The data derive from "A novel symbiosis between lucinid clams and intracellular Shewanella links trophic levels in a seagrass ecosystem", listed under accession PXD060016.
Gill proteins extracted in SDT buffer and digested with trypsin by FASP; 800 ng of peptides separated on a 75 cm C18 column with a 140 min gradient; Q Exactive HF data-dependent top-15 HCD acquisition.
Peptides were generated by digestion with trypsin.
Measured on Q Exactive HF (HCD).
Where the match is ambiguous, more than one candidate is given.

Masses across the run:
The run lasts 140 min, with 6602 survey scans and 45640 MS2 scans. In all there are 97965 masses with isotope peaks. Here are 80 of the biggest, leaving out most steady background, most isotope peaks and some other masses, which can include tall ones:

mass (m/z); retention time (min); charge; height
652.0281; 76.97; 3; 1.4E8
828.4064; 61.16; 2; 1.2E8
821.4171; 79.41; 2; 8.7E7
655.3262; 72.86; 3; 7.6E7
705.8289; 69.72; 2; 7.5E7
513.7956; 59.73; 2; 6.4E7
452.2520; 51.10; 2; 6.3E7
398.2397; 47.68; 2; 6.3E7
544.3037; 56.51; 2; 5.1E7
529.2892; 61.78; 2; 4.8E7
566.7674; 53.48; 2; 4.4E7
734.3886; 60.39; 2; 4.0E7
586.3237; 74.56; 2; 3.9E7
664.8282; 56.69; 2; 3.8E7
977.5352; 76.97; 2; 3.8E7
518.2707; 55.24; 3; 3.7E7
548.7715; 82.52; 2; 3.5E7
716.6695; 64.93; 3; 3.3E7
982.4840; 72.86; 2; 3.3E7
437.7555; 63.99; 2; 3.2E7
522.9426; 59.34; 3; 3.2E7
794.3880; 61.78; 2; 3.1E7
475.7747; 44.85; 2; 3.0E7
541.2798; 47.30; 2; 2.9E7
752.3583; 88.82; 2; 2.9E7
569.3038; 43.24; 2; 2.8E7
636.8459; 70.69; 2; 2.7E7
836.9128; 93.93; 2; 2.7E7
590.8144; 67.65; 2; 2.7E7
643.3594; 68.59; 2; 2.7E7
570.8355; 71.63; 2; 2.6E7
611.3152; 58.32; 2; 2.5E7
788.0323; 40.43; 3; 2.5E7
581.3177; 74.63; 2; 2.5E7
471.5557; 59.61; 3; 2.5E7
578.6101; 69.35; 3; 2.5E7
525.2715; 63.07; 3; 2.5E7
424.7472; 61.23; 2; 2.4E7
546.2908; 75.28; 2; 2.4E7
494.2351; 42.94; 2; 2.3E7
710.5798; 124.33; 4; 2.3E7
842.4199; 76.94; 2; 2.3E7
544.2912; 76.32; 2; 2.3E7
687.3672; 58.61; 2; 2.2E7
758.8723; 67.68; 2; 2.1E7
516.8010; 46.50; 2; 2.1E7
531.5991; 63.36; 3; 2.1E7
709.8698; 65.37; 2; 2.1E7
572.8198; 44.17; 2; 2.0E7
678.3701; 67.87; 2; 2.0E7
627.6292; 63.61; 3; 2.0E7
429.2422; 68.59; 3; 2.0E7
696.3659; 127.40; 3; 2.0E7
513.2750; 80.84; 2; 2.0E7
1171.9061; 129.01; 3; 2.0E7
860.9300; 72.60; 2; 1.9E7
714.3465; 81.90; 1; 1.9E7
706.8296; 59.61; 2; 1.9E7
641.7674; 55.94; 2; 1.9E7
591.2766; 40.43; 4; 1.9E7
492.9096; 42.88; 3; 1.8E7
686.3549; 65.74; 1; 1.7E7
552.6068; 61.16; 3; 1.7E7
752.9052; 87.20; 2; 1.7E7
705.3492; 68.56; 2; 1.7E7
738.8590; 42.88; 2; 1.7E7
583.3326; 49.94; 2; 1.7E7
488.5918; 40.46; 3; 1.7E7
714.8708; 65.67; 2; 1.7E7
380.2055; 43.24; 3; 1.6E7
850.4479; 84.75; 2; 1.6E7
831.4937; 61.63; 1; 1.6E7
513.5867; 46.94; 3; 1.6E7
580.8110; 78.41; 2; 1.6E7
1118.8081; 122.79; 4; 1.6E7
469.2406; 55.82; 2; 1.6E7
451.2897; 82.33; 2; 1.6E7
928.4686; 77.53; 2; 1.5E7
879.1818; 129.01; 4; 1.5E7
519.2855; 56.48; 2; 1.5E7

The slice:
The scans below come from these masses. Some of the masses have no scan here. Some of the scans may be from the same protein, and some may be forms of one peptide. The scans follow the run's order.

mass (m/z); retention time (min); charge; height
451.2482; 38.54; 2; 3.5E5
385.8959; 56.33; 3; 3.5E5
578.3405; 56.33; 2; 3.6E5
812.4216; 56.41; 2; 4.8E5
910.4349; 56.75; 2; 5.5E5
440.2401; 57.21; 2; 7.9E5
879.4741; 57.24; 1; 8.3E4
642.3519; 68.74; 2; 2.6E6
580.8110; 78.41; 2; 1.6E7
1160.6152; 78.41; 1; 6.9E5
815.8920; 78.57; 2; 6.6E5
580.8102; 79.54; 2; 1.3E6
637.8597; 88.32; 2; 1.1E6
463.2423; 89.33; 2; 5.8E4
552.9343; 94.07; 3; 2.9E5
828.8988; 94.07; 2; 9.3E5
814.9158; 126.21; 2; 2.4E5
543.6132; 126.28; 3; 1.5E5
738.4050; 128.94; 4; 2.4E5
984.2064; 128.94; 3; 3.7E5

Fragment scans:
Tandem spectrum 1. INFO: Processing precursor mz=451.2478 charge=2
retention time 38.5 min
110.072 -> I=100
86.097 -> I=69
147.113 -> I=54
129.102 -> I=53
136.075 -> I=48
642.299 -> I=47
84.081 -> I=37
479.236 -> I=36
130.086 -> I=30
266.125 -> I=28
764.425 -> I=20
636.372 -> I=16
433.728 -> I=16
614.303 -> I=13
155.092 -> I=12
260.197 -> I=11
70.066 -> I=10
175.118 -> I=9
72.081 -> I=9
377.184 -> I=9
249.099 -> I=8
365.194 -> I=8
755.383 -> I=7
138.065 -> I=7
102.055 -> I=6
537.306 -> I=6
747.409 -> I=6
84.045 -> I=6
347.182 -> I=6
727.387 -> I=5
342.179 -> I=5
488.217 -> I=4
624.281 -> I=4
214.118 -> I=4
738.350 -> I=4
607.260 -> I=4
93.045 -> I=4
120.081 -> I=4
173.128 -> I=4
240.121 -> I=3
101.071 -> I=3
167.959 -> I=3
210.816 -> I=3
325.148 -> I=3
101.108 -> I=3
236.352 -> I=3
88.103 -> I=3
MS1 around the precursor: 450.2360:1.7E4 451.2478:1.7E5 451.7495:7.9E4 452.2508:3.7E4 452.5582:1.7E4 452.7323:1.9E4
Sequences that fit:
1. HQVNYLK (confident)
Protein: Doubled CXXCH motif domain-containing protein (JAZ07_09080, A0A9E4KCN8, Candidatus Thiodiazotropha)
Assigned peaks: 147.113 [y1], 260.197 [y2], 537.306 [y4], 636.372 [y5], 764.425 [y6], 266.125 [b2], 365.194 [b3], 479.236 [b4], 240.121 [b4++], 642.299 [b5], 755.383 [b6], 129.102 [y1-H2O], 130.086 [y1-NH3], 747.409 [y6-NH3], 249.099 [b2-NH3], 347.182 [b3-H2O], 738.350 [b6-NH3], 614.303 [a5], 727.387 [a6], 214.118 [int(VN)], 342.179 [int(QVN)], 377.184 [int(VNY)], 72.081 [V immonium], 84.045 [Q-NH3 immonium], 84.081 [K-NH3 immonium], 86.097 [L/I immonium], 101.071 [Q immonium], 101.108 [K immonium], 110.072 [H immonium], 136.075 [Y immonium]

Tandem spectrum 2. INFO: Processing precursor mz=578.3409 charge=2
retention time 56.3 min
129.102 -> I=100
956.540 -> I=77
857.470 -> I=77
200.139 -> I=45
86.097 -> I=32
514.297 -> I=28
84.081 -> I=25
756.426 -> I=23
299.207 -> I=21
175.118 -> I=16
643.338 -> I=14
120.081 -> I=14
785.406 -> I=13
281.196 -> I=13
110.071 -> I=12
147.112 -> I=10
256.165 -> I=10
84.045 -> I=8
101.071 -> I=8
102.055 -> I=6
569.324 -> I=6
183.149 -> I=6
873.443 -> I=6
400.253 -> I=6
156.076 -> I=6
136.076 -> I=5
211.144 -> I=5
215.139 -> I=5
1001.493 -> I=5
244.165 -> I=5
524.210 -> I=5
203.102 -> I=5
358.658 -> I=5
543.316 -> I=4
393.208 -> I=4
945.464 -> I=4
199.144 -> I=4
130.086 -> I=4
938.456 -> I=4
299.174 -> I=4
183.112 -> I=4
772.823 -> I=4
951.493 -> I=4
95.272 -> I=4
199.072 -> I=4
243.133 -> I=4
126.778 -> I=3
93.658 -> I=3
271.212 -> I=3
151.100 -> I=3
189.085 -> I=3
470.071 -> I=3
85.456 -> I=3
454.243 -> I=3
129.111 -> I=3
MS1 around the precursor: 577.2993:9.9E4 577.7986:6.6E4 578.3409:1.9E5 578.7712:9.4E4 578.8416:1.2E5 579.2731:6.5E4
Sequences that fit:
1. AKVTLEPLER (confident)
Protein: DNA-directed RNA polymerase subunit alpha (rpoA, A0A2T3GWU6, Shewanella algae)
Assigned peaks: 175.118 [y1], 514.297 [y4], 643.338 [y5], 756.426 [y6], 857.470 [y7], 956.540 [y8], 200.139 [b2], 299.207 [b3], 400.253 [b4], 183.112 [b2-NH3], 281.196 [b3-H2O], 271.212 [a3], 183.149 [int(PL-CO)], 211.144 [int(PL)], 215.139 [int(TL)], 243.133 [int(LE)], 84.045 [E-H2O immonium], 84.081 [K-NH3 immonium], 86.097 [L/I immonium], 102.055 [E immonium]

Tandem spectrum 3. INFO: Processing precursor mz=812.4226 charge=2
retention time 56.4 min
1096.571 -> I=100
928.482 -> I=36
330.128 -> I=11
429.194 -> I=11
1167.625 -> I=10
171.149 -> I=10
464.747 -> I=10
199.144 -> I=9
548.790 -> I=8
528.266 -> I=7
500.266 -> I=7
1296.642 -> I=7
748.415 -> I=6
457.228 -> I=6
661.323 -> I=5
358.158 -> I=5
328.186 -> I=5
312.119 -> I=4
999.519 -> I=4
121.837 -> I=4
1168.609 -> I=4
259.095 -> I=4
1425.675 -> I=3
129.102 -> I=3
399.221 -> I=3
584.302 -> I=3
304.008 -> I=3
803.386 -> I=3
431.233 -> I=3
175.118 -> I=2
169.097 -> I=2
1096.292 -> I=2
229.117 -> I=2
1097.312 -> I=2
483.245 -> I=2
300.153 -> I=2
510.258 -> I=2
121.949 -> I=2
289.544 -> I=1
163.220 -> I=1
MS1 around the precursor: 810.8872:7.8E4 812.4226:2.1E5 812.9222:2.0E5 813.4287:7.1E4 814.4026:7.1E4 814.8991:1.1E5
Sequences that fit:
1. VVEEAPAPGITEQQR (confident)
Protein: Biotin carboxylase (accC, A0A944QTD8, Candidatus Thiodiazotropha)
Assigned peaks: 175.118 [y1], 431.233 [y3], 661.323 [y5], 928.482 [y8], 464.747 [y8++], 999.519 [y9], 500.266 [y9++], 1096.571 [y10], 548.790 [y10++], 1167.625 [y11], 584.302 [y11++], 1296.642 [y12], 1425.675 [y13], 199.144 [b2], 328.186 [b3], 457.228 [b4], 528.266 [b5], 510.258 [b5-H2O], 171.149 [a2], 169.097 [int(AP)], 229.117 [int(VE)], 312.119 [int(EEA-H2O)], 330.128 [int(EEA)], 358.158 [int(VEE)], 429.194 [int(VEEA)]

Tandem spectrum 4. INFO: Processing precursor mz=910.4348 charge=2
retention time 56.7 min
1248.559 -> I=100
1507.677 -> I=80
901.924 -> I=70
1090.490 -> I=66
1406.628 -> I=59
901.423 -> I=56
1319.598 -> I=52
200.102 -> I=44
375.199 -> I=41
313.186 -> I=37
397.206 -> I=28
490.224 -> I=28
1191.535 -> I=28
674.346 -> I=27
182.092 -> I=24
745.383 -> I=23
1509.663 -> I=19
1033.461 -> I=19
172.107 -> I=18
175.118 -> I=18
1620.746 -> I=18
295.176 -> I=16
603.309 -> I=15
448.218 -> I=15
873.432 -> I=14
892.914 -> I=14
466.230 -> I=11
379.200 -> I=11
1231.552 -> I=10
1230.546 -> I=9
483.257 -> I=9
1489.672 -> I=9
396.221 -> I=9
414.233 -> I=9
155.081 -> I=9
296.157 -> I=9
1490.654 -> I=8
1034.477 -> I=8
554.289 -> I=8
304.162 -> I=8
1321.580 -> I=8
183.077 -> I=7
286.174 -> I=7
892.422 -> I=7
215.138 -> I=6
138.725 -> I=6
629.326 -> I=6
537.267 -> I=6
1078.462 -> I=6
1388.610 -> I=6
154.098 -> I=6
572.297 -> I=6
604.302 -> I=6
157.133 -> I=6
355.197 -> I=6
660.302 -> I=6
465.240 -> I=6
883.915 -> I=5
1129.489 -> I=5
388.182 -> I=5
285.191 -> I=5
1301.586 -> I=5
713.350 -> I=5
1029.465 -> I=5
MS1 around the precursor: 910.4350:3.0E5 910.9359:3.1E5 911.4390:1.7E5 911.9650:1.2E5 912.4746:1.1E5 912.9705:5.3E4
Sequences that fit:
1. QAITSAGTGC[Carbamidomethyl]QAALDAER (confident)
Protein: Thioredoxin reductase (trxB, A0A9E4KB10, Candidatus Thiodiazotropha)
Assigned peaks: 175.118 [y1], 304.162 [y2], 375.199 [y3], 490.224 [y4], 603.309 [y5], 674.346 [y6], 745.383 [y7], 873.432 [y8], 1033.461 [y9], 1090.490 [y10], 1191.535 [y11], 1248.559 [y12], 1319.598 [y13], 660.302 [y13++], 1406.628 [y14], 1507.677 [y15], 1620.746 [y16], 200.102 [b2], 313.186 [b3], 414.233 [b4], 572.297 [b6], 629.326 [b7], 1230.546 [y12-H2O], 1231.552 [y12-NH3], 1301.586 [y13-H2O], 1388.610 [y14-H2O], 1489.672 [y15-H2O], 1490.654 [y15-NH3], 182.092 [b2-H2O], 183.077 [b2-NH3], 295.176 [b3-H2O], 296.157 [b3-NH3], 396.221 [b4-H2O], 397.206 [b4-NH3], 483.257 [b5-H2O], 554.289 [b6-H2O], 713.350 [b8-NH3], 1129.489 [b12-NH3], 172.107 [a2], 285.191 [a3], 901.423 [prec-H2O++], 901.924 [prec-NH3++], 215.138 [int(IT)], 286.174 [int(AIT)]

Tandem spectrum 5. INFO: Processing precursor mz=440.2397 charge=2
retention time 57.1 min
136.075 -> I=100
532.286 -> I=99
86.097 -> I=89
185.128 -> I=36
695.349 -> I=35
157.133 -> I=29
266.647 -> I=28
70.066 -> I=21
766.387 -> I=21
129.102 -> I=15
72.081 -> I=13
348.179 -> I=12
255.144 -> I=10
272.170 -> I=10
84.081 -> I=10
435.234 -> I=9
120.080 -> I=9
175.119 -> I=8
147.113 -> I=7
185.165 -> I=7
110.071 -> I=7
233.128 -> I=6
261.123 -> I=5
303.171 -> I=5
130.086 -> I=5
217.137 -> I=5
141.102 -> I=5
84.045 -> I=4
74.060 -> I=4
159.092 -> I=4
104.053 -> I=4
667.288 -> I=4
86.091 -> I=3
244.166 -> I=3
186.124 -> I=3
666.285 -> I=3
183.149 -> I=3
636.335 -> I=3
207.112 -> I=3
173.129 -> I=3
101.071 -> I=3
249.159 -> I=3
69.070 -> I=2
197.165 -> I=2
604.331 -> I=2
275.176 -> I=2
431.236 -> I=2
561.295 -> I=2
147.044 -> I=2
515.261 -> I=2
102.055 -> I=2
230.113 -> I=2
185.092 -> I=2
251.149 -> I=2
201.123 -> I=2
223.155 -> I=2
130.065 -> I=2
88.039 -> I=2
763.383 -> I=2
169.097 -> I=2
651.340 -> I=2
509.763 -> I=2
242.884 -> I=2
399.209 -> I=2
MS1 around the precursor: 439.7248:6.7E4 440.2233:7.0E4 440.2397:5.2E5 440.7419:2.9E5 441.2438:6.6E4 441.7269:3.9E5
Sequences that fit:
1. IAYPYPR (fairly confident)
Protein: Doubled CXXCH motif domain-containing protein (JAZ07_09080, A0A9E4KCN8, Candidatus Thiodiazotropha)
Assigned peaks: 175.119 [y1], 272.170 [y2], 435.234 [y3], 532.286 [y4], 266.647 [y4++], 695.349 [y5], 348.179 [y5++], 766.387 [y6], 185.128 [b2], 255.144 [y2-NH3], 515.261 [y4-NH3], 157.133 [a2], 431.236 [prec-H2O++], 233.128 [int(YP-CO)], 261.123 [int(YP)], 70.066 [P immonium], 86.097 [L/I immonium], 136.075 [Y immonium]

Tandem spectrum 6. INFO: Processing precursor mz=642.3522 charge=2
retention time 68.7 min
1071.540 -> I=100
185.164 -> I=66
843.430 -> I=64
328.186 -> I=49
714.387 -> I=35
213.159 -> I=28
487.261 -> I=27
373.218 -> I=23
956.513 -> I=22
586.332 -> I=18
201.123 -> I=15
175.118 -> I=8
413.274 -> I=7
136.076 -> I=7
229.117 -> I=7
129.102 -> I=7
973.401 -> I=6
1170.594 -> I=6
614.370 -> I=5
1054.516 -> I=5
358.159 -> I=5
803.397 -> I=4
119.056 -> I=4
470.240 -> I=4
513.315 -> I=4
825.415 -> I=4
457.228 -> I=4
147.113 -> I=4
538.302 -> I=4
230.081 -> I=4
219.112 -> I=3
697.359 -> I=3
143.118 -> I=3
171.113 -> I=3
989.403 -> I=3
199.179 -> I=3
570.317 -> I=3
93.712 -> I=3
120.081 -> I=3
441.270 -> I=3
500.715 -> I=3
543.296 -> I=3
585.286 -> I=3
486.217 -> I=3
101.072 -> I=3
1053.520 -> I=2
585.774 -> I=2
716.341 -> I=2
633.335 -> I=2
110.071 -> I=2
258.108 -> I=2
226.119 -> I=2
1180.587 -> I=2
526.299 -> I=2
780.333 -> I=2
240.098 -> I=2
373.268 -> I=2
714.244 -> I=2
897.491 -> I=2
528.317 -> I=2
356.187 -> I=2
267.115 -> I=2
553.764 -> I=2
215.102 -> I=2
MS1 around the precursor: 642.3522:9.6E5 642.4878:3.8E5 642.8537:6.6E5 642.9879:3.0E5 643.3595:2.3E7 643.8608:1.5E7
Sequences that fit:
1. LVDIEQVNPTR (confident)
Protein: DNA-directed RNA polymerase subunit alpha (rpoA, A0A2T3GWU6, Shewanella algae)
Assigned peaks: 175.118 [y1], 373.218 [y3], 487.261 [y4], 586.332 [y5], 714.387 [y6], 843.430 [y7], 956.513 [y8], 1071.540 [y9], 213.159 [b2], 328.186 [b3], 441.270 [b4], 570.317 [b5], 470.240 [y4-NH3], 697.359 [y6-NH3], 825.415 [y7-H2O], 1053.520 [y9-H2O], 1054.516 [y9-NH3], 185.164 [a2], 413.274 [a4], 201.123 [int(DI-CO)], 215.102 [int(VD)], 229.117 [int(DI)], 240.098 [int(EQ-H2O)], 258.108 [int(EQ)], 358.159 [int(DIE)], 457.228 [int(VDIE)], 486.217 [int(DIEQ)], 101.072 [Q immonium]

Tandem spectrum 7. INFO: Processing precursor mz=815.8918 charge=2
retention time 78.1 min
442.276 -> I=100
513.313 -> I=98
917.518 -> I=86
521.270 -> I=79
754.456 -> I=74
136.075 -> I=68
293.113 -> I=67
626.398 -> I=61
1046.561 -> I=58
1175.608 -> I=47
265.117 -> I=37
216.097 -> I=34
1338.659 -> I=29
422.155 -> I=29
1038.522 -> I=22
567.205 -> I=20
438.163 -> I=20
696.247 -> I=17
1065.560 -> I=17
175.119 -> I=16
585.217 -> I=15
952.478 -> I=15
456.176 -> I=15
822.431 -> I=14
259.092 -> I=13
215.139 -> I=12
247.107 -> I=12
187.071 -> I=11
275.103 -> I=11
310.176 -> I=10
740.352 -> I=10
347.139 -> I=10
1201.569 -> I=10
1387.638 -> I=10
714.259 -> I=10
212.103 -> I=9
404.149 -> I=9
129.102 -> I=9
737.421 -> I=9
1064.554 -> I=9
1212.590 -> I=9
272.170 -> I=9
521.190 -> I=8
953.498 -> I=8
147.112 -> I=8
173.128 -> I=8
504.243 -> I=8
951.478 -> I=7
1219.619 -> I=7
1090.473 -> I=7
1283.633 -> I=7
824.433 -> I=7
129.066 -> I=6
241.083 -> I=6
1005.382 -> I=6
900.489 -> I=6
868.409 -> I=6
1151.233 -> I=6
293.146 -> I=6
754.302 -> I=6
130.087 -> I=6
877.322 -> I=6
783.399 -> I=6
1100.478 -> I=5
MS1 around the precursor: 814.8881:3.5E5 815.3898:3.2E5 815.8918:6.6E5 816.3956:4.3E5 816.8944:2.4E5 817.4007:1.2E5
Sequences that fit:
1. EYYEEYQIAPAVR (confident)
Protein: Sulfurtransferase (JAY77_13135, A0A9E4NLR8, Candidatus Thiodiazotropha)
Assigned peaks: 175.119 [y1], 442.276 [y4], 513.313 [y5], 626.398 [y6], 754.456 [y7], 917.518 [y8], 1046.561 [y9], 1175.608 [y10], 1338.659 [y11], 293.113 [b2], 456.176 [b3], 585.217 [b4], 714.259 [b5], 877.322 [b6], 1005.382 [b7], 900.489 [y8-NH3], 275.103 [b2-H2O], 438.163 [b3-H2O], 567.205 [b4-H2O], 696.247 [b5-H2O], 265.117 [a2], 241.083 [int(EE-H2O)], 259.092 [int(EE)], 422.155 [int(YEE)], 136.075 [Y immonium]

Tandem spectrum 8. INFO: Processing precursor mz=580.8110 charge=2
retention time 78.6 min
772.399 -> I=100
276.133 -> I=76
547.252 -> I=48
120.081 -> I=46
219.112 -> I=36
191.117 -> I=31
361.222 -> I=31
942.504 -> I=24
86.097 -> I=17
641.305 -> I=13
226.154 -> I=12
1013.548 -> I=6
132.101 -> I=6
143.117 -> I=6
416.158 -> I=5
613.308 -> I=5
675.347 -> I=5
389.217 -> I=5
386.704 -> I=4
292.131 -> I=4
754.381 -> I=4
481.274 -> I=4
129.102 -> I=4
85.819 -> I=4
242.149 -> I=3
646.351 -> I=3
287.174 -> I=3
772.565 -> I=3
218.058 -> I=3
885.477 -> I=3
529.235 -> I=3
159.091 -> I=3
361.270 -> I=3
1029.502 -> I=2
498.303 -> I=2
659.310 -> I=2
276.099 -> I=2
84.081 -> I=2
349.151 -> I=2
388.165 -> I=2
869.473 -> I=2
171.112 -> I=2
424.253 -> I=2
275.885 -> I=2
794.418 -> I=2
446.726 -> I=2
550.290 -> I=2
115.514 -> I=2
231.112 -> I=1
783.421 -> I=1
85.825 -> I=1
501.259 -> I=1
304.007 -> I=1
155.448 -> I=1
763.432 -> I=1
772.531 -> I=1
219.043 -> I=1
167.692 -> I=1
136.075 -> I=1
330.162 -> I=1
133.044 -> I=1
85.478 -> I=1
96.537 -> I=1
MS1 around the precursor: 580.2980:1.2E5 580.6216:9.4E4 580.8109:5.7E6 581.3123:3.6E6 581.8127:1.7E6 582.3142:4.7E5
Sequences that fit:
1. FAGLPKPTGC[Carbamidomethyl]I (confident)
Protein: Sulfurtransferase (JAY77_13135, A0A9E4NLR8, Candidatus Thiodiazotropha)
Assigned peaks: 132.101 [y1], 292.131 [y2], 349.151 [y3], 547.252 [y5], 675.347 [y6], 772.399 [y7], 386.704 [y7++], 885.477 [y8], 942.504 [y9], 1013.548 [y10], 219.112 [b2], 276.133 [b3], 389.217 [b4], 754.381 [y7-H2O], 191.117 [a2], 361.222 [a4], 143.117 [int(GL-CO)], 171.112 [int(GL)], 218.058 [int(GC[Carbamidomethyl])], 226.154 [int(PK)], 242.149 [int(AGL)], 416.158 [int(PTGC[Carbamidomethyl])], 424.253 [int(PKPT)], 481.274 [int(PKPTG)], 641.305 [int(PKPTGC[Carbamidomethyl])], 84.081 [K-NH3 immonium], 86.097 [L/I immonium], 120.081 [F immonium], 133.044 [C(cam) immonium]

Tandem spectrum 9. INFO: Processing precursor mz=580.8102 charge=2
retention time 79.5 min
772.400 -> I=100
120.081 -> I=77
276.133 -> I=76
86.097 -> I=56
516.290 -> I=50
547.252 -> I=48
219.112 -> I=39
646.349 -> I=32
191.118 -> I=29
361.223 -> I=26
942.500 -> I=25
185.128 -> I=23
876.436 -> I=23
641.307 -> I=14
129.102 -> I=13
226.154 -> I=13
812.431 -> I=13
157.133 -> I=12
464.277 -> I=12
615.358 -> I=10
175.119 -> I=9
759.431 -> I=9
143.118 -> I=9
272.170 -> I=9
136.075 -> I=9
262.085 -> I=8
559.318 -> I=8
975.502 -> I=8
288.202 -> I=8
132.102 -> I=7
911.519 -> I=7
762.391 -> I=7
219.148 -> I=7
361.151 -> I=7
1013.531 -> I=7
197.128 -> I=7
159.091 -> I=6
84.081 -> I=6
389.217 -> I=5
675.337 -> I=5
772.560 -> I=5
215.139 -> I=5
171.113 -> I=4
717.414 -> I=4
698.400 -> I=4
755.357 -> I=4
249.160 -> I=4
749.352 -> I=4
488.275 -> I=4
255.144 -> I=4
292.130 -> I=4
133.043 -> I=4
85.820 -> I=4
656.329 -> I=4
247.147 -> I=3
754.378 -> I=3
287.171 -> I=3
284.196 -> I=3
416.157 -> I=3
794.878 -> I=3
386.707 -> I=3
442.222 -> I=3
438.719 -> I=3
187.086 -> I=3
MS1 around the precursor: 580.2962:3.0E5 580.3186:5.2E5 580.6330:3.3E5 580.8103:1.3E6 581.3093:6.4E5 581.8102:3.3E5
Same precursor as scan 8. Shared peaks include that scan's b4, y1, y2, y5, y7, y7++, y9 and y10.
Sequences that fit:
1. FAGLPKPTGC[Carbamidomethyl]I (confident)
Protein: Sulfurtransferase (JAY77_13135, A0A9E4NLR8, Candidatus Thiodiazotropha)
Assigned peaks: 132.102 [y1], 292.130 [y2], 547.252 [y5], 772.400 [y7], 386.707 [y7++], 942.500 [y9], 1013.531 [y10], 219.112 [b2], 276.133 [b3], 389.217 [b4], 191.118 [a2], 361.223 [a4], 143.118 [int(GL-CO)], 171.113 [int(GL)], 226.154 [int(PK)], 416.157 [int(PTGC[Carbamidomethyl])], 641.307 [int(PKPTGC[Carbamidomethyl])], 84.081 [K-NH3 immonium], 86.097 [L/I immonium], 120.081 [F immonium], 133.043 [C(cam) immonium]

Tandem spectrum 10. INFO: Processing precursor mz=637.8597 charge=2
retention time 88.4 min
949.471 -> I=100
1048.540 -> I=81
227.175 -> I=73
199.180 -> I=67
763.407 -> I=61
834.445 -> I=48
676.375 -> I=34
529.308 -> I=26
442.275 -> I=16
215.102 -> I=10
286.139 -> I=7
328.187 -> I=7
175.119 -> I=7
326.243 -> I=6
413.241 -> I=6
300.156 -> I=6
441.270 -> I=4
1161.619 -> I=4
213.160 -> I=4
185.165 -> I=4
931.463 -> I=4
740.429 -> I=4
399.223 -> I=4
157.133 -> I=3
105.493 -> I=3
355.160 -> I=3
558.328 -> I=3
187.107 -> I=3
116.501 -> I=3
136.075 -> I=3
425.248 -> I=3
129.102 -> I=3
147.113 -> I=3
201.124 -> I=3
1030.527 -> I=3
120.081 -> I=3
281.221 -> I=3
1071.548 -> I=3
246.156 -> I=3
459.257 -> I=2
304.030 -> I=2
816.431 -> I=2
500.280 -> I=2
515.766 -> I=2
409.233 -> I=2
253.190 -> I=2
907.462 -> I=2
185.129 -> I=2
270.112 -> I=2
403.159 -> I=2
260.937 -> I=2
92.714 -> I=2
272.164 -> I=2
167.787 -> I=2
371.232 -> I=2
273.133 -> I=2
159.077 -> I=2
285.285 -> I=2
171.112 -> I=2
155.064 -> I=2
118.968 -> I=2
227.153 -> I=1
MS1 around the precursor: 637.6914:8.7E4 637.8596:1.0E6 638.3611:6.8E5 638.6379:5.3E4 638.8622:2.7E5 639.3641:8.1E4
Sequences that fit:
1. LLVDASFSPVAR (confident)
Protein: DNA-directed RNA polymerase subunit alpha (rpoA, A0A2T3GWU6, Shewanella algae)
Assigned peaks: 175.119 [y1], 246.156 [y2], 442.275 [y4], 529.308 [y5], 676.375 [y6], 763.407 [y7], 834.445 [y8], 949.471 [y9], 1048.540 [y10], 1161.619 [y11], 227.175 [b2], 326.243 [b3], 441.270 [b4], 425.248 [y4-NH3], 816.431 [y8-H2O], 931.463 [y9-H2O], 1030.527 [y10-H2O], 515.766 [y10-H2O++], 199.180 [a2], 159.077 [int(AS)], 171.112 [int(VA)], 185.165 [int(LV-CO)], 187.107 [int(VD-CO)], 213.160 [int(LV)], 215.102 [int(VD)], 286.139 [int(VDA)], 328.187 [int(LVD)], 399.223 [int(LVDA)], 120.081 [F immonium]

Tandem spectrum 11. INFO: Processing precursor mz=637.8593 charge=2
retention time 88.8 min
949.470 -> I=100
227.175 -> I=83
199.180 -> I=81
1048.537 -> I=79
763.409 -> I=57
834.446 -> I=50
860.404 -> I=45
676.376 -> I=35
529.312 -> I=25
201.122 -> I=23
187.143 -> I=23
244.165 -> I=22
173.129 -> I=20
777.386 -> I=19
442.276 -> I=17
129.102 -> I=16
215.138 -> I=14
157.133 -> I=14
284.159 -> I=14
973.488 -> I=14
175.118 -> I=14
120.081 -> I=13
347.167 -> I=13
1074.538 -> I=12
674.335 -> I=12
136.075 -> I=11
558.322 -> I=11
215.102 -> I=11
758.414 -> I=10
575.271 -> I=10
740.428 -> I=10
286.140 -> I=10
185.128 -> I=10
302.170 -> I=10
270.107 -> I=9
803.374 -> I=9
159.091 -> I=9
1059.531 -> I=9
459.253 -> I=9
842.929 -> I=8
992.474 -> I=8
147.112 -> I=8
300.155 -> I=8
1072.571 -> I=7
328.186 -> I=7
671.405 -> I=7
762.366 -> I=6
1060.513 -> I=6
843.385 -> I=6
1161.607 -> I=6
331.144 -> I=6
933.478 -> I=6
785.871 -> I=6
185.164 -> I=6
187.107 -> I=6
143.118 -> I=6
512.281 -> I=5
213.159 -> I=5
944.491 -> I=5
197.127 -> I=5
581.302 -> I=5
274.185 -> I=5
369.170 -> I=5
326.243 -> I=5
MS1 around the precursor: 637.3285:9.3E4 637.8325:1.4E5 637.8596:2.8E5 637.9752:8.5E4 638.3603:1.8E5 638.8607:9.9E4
Same precursor as scan 10 and at about the same time. Recurring here: that scan's y1, y4, y5, y6, y7, y8, y9 and y10.
Sequences that fit:
1. LLVDASFSPVAR (confident)
Protein: DNA-directed RNA polymerase subunit alpha (rpoA, A0A2T3GWU6, Shewanella algae)
Assigned peaks: 175.118 [y1], 442.276 [y4], 529.312 [y5], 676.376 [y6], 763.409 [y7], 834.446 [y8], 949.470 [y9], 1048.537 [y10], 227.175 [b2], 326.243 [b3], 512.281 [y5-NH3], 199.180 [a2], 185.164 [int(LV-CO)], 187.107 [int(VD-CO)], 197.127 [int(PV)], 213.159 [int(LV)], 215.102 [int(VD)], 284.159 [int(SPV)], 286.140 [int(VDA)], 328.186 [int(LVD)], 120.081 [F immonium]

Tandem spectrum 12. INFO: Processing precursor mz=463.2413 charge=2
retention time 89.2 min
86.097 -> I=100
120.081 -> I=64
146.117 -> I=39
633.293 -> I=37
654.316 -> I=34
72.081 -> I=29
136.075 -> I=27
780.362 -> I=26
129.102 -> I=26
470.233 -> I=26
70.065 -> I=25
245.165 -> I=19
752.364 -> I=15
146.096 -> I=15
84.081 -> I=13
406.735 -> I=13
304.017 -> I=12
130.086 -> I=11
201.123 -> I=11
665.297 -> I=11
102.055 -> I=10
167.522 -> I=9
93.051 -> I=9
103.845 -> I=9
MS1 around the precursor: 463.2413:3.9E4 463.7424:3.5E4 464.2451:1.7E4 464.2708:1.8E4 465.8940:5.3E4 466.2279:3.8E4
Sequences that fit: none found

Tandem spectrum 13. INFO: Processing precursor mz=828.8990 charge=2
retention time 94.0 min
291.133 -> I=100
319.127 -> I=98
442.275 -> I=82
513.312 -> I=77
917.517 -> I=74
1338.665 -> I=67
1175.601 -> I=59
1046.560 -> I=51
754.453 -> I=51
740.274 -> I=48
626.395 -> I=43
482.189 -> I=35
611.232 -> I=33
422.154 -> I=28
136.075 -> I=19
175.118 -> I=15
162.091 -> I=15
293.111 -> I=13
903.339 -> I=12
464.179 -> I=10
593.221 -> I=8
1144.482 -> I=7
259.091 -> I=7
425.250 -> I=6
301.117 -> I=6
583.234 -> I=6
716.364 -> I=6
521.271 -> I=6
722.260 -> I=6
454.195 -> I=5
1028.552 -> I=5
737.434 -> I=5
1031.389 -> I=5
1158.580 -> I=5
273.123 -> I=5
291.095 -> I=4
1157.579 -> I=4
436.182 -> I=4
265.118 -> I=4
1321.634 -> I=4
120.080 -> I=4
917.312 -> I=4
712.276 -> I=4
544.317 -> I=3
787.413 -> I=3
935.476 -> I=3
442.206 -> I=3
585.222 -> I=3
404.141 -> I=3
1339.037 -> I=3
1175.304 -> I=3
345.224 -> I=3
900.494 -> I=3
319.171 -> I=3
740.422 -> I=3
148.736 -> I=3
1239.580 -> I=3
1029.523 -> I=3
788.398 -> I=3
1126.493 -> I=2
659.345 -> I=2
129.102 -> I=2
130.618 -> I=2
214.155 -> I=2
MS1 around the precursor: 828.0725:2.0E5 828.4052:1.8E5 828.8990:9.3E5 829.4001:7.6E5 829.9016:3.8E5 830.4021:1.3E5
Relative to scan 7, this peptide measures about 26.01 Da heavier. Recurring here: that scan's y4, y5, y6, y7, y8, y9, y10 and y11. Shifted by that mass: scan 7's b2 to 319.127, b3 to 482.189, b4 to 611.232, b5 to 740.274, b6 to 903.339.
Sequences that fit:
1. [Delta:H(2)C(2)]-EYYEEYQIAPAVR (fairly confident)
Protein: Sulfurtransferase (JAY77_13135, A0A9E4NLR8, Candidatus Thiodiazotropha)
Assigned peaks: 175.118 [y1], 345.224 [y3], 442.275 [y4], 513.312 [y5], 626.395 [y6], 754.453 [y7], 917.517 [y8], 1046.560 [y9], 1175.601 [y10], 1338.665 [y11], 319.127 [b2], 482.189 [b3], 611.232 [b4], 740.274 [b5], 903.339 [b6], 1031.389 [b7], 1144.482 [b8], 425.250 [y4-NH3], 737.434 [y7-NH3], 900.494 [y8-NH3], 1028.552 [y9-H2O], 1029.523 [y9-NH3], 1157.579 [y10-H2O], 1158.580 [y10-NH3], 1321.634 [y11-NH3], 301.117 [b2-H2O], 464.179 [b3-H2O], 593.221 [b4-H2O], 722.260 [b5-H2O], 291.133 [a2], 454.195 [a3], 583.234 [a4], 712.276 [a5], 259.091 [int(EE)], 265.118 [int(YE-CO)], 293.111 [int(YE)], 404.141 [int(YEE-H2O)], 422.154 [int(YEE)], 136.075 [Y immonium]

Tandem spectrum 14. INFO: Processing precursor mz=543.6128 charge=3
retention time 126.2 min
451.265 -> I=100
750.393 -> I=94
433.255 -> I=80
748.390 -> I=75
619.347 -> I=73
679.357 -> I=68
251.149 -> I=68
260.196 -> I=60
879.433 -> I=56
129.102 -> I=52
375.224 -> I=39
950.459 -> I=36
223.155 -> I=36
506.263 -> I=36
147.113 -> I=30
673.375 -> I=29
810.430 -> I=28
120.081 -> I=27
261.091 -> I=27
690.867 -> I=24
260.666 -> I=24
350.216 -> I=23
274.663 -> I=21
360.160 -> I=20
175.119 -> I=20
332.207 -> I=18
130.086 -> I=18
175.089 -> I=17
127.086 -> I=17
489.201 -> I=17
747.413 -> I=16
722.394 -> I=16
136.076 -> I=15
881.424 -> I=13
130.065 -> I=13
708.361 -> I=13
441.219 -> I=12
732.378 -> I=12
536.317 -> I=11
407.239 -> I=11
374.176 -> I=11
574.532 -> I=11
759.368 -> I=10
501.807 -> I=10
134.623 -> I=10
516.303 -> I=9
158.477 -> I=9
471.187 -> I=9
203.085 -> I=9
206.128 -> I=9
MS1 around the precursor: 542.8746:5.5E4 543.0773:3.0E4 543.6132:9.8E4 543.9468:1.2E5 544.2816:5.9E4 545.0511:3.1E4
Sequences that fit:
1. HLVTPMAMELMDLK (confident)
Protein: Doubled CXXCH motif domain-containing protein (JAZ07_09080, A0A9E4KCN8, Candidatus Thiodiazotropha)
Assigned peaks: 147.113 [y1], 260.196 [y2], 375.224 [y3], 506.263 [y4], 619.347 [y5], 748.390 [y6], 879.433 [y7], 950.459 [y8], 251.149 [b2], 350.216 [b3], 451.265 [b4], 274.663 [b5++], 679.357 [b6], 750.393 [b7], 881.424 [b8], 441.219 [b8++], 129.102 [y1-H2O], 130.086 [y1-NH3], 332.207 [b3-H2O], 433.255 [b4-H2O], 732.378 [b7-H2O], 223.155 [a2], 175.089 [int(MA-CO)], 203.085 [int(MA)], 261.091 [int(ME)], 360.160 [int(LMD)], 374.176 [int(MEL)], 489.201 [int(ELMD)]
Looks chimeric with: HLASEAVIHHTLFR/3 at m/z 544.30, with 175.119 [y1], 536.317 [y4], 673.375 [y5], 708.361 [b7], 810.430 [y6]

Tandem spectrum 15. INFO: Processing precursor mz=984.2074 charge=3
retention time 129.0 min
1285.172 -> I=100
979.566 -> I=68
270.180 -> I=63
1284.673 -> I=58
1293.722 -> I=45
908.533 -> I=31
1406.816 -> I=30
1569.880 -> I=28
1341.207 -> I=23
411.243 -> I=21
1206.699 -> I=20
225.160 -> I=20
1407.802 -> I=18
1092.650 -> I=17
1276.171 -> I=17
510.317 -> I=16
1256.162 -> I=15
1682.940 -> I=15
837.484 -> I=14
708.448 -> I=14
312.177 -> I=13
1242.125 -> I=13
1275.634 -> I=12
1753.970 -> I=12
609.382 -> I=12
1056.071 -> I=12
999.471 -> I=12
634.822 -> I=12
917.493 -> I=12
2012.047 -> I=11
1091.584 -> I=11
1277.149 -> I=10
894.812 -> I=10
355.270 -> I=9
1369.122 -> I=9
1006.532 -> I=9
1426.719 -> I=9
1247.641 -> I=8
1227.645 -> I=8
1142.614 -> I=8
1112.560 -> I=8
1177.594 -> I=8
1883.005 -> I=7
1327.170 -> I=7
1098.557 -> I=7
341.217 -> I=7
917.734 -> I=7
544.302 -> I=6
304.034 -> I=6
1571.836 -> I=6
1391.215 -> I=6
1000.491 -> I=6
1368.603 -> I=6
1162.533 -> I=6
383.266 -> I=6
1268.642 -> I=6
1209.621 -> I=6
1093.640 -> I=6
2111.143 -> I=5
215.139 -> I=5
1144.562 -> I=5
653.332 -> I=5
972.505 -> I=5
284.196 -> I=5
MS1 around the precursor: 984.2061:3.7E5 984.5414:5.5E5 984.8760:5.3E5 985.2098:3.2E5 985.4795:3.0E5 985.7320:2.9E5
Sequences that fit:
1. VAVIGGGNTAVEEALYLSNIAAEVVVVHR (confident)
Protein: Thioredoxin reductase (trxB, A0A9E4KB10, Candidatus Thiodiazotropha)
Assigned peaks: 312.177 [y2], 411.243 [y3], 510.317 [y4], 609.382 [y5], 708.448 [y6], 837.484 [y7], 908.533 [y8], 979.566 [y9], 1092.650 [y10], 1206.699 [y11], 1293.722 [y12], 1406.816 [y13], 1569.880 [y14], 1682.940 [y15], 1753.970 [y16], 1883.005 [y17], 2012.047 [y18], 1006.532 [y18++], 2111.143 [y19], 1056.071 [y19++], 1091.584 [y20++], 1227.645 [y23++], 1256.162 [y24++], 1284.673 [y25++], 1341.207 [y26++], 270.180 [b3], 383.266 [b4], 1268.642 [b14], 1247.641 [y24-NH3++], 1276.171 [y25-NH3++], 355.270 [a4], 284.196 [int(AVI)], 341.217 [int(AVIG)], 1285.172 [y25++ 13C]

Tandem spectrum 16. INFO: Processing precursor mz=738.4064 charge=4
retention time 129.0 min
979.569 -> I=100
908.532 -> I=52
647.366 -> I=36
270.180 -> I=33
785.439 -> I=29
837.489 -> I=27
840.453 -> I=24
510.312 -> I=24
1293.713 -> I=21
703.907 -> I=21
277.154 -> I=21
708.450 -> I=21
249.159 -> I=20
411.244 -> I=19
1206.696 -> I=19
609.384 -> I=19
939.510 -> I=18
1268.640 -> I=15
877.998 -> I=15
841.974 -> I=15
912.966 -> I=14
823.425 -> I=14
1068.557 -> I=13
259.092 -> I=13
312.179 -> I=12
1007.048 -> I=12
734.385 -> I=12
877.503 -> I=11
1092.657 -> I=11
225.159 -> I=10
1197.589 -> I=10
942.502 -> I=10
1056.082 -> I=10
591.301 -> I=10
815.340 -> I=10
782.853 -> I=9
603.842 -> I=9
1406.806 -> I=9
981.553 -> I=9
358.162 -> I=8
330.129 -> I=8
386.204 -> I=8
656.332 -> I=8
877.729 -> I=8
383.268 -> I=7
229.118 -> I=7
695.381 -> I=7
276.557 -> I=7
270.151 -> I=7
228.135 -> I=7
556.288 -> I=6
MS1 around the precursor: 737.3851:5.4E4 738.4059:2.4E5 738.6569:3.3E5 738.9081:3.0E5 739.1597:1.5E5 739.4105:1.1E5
Same neutral mass as scan 15, in a different charge state and at about the same time. Recurring here: scan 15's y7, y8, y9, y10, y11, y12, y13 and y19++.
Sequences that fit:
1. VAVIGGGNTAVEEALYLSNIAAEVVVVHR (confident)
Protein: Thioredoxin reductase (trxB, A0A9E4KB10, Candidatus Thiodiazotropha)
Assigned peaks: 312.179 [y2], 411.244 [y3], 510.312 [y4], 609.384 [y5], 708.450 [y6], 837.489 [y7], 908.532 [y8], 979.569 [y9], 1092.657 [y10], 1206.696 [y11], 603.842 [y11++], 1293.713 [y12], 647.366 [y12++], 1406.806 [y13], 703.907 [y13++], 785.439 [y14++], 841.974 [y15++], 877.503 [y16++], 1056.082 [y19++], 270.180 [b3], 383.268 [b4], 840.453 [b10], 939.510 [b11], 1068.557 [b12], 1197.589 [b13], 1268.640 [b14], 823.425 [b10-NH3], 228.135 [int(NI)], 229.118 [int(VE)], 249.159 [int(LY-CO)], 259.092 [int(EE)], 277.154 [int(LY)], 330.129 [int(EEA)], 358.162 [int(VEE)], 386.204 [int(NTAV)], 877.998 [y16++ 13C]

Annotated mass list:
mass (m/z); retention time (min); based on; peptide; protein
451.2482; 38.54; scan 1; HQVNYLK; Doubled CXXCH motif domain-containing protein (A0A9E4KCN8)
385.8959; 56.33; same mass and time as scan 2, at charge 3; AKVTLEPLER; rpoA
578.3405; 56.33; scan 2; AKVTLEPLER; rpoA
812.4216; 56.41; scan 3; VVEEAPAPGITEQQR; accC
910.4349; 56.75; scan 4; QAITSAGTGC[Carbamidomethyl]QAALDAER; trxB
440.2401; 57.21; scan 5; IAYPYPR; Doubled CXXCH motif domain-containing protein (A0A9E4KCN8)
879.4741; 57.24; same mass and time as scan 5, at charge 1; IAYPYPR; Doubled CXXCH motif domain-containing protein (A0A9E4KCN8)
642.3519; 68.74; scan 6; LVDIEQVNPTR; rpoA
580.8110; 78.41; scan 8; FAGLPKPTGC[Carbamidomethyl]I; Sulfurtransferase (A0A9E4NLR8)
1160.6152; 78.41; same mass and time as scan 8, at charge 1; FAGLPKPTGC[Carbamidomethyl]I; Sulfurtransferase (A0A9E4NLR8)
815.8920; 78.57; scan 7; EYYEEYQIAPAVR; Sulfurtransferase (A0A9E4NLR8)
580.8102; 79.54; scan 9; FAGLPKPTGC[Carbamidomethyl]I; Sulfurtransferase (A0A9E4NLR8)
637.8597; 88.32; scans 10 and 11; LLVDASFSPVAR; rpoA
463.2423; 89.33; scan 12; not assigned; -
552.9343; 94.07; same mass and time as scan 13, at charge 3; [Delta:H(2)C(2)]-EYYEEYQIAPAVR; Sulfurtransferase (A0A9E4NLR8)
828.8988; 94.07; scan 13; [Delta:H(2)C(2)]-EYYEEYQIAPAVR; Sulfurtransferase (A0A9E4NLR8)
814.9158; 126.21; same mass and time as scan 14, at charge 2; HLVTPMAMELMDLK; Doubled CXXCH motif domain-containing protein (A0A9E4KCN8)
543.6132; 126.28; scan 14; HLVTPMAMELMDLK; Doubled CXXCH motif domain-containing protein (A0A9E4KCN8)
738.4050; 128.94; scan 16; VAVIGGGNTAVEEALYLSNIAAEVVVVHR; trxB
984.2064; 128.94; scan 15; VAVIGGGNTAVEEALYLSNIAAEVVVVHR; trxB

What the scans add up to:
- Scans 1, 5 and 14: 3 peptides of Doubled CXXCH motif domain-containing protein (JAZ07_09080, A0A9E4KCN8, Candidatus Thiodiazotropha). These scans cover residues 100-113, 190-196 and 223-229 of its 230 residues.
- Scans 2, 6, 10 and 11: 3 peptides of DNA-directed RNA polymerase subunit alpha (rpoA, A0A2T3GWU6, Shewanella algae). These scans cover residues 13-33 and 170-181 of its 329 residues.
- Scans 4, 15 and 16: 2 peptides of Thioredoxin reductase (trxB, A0A9E4KB10, Candidatus Thiodiazotropha). These scans cover residues 149-177 and 294-311 of its 321 residues.
- Scans 7, 8, 9 and 13: 2 peptides of Sulfurtransferase (JAY77_13135, A0A9E4NLR8, Candidatus Thiodiazotropha). These scans cover residues 53-65 and 100-110 of its 110 residues.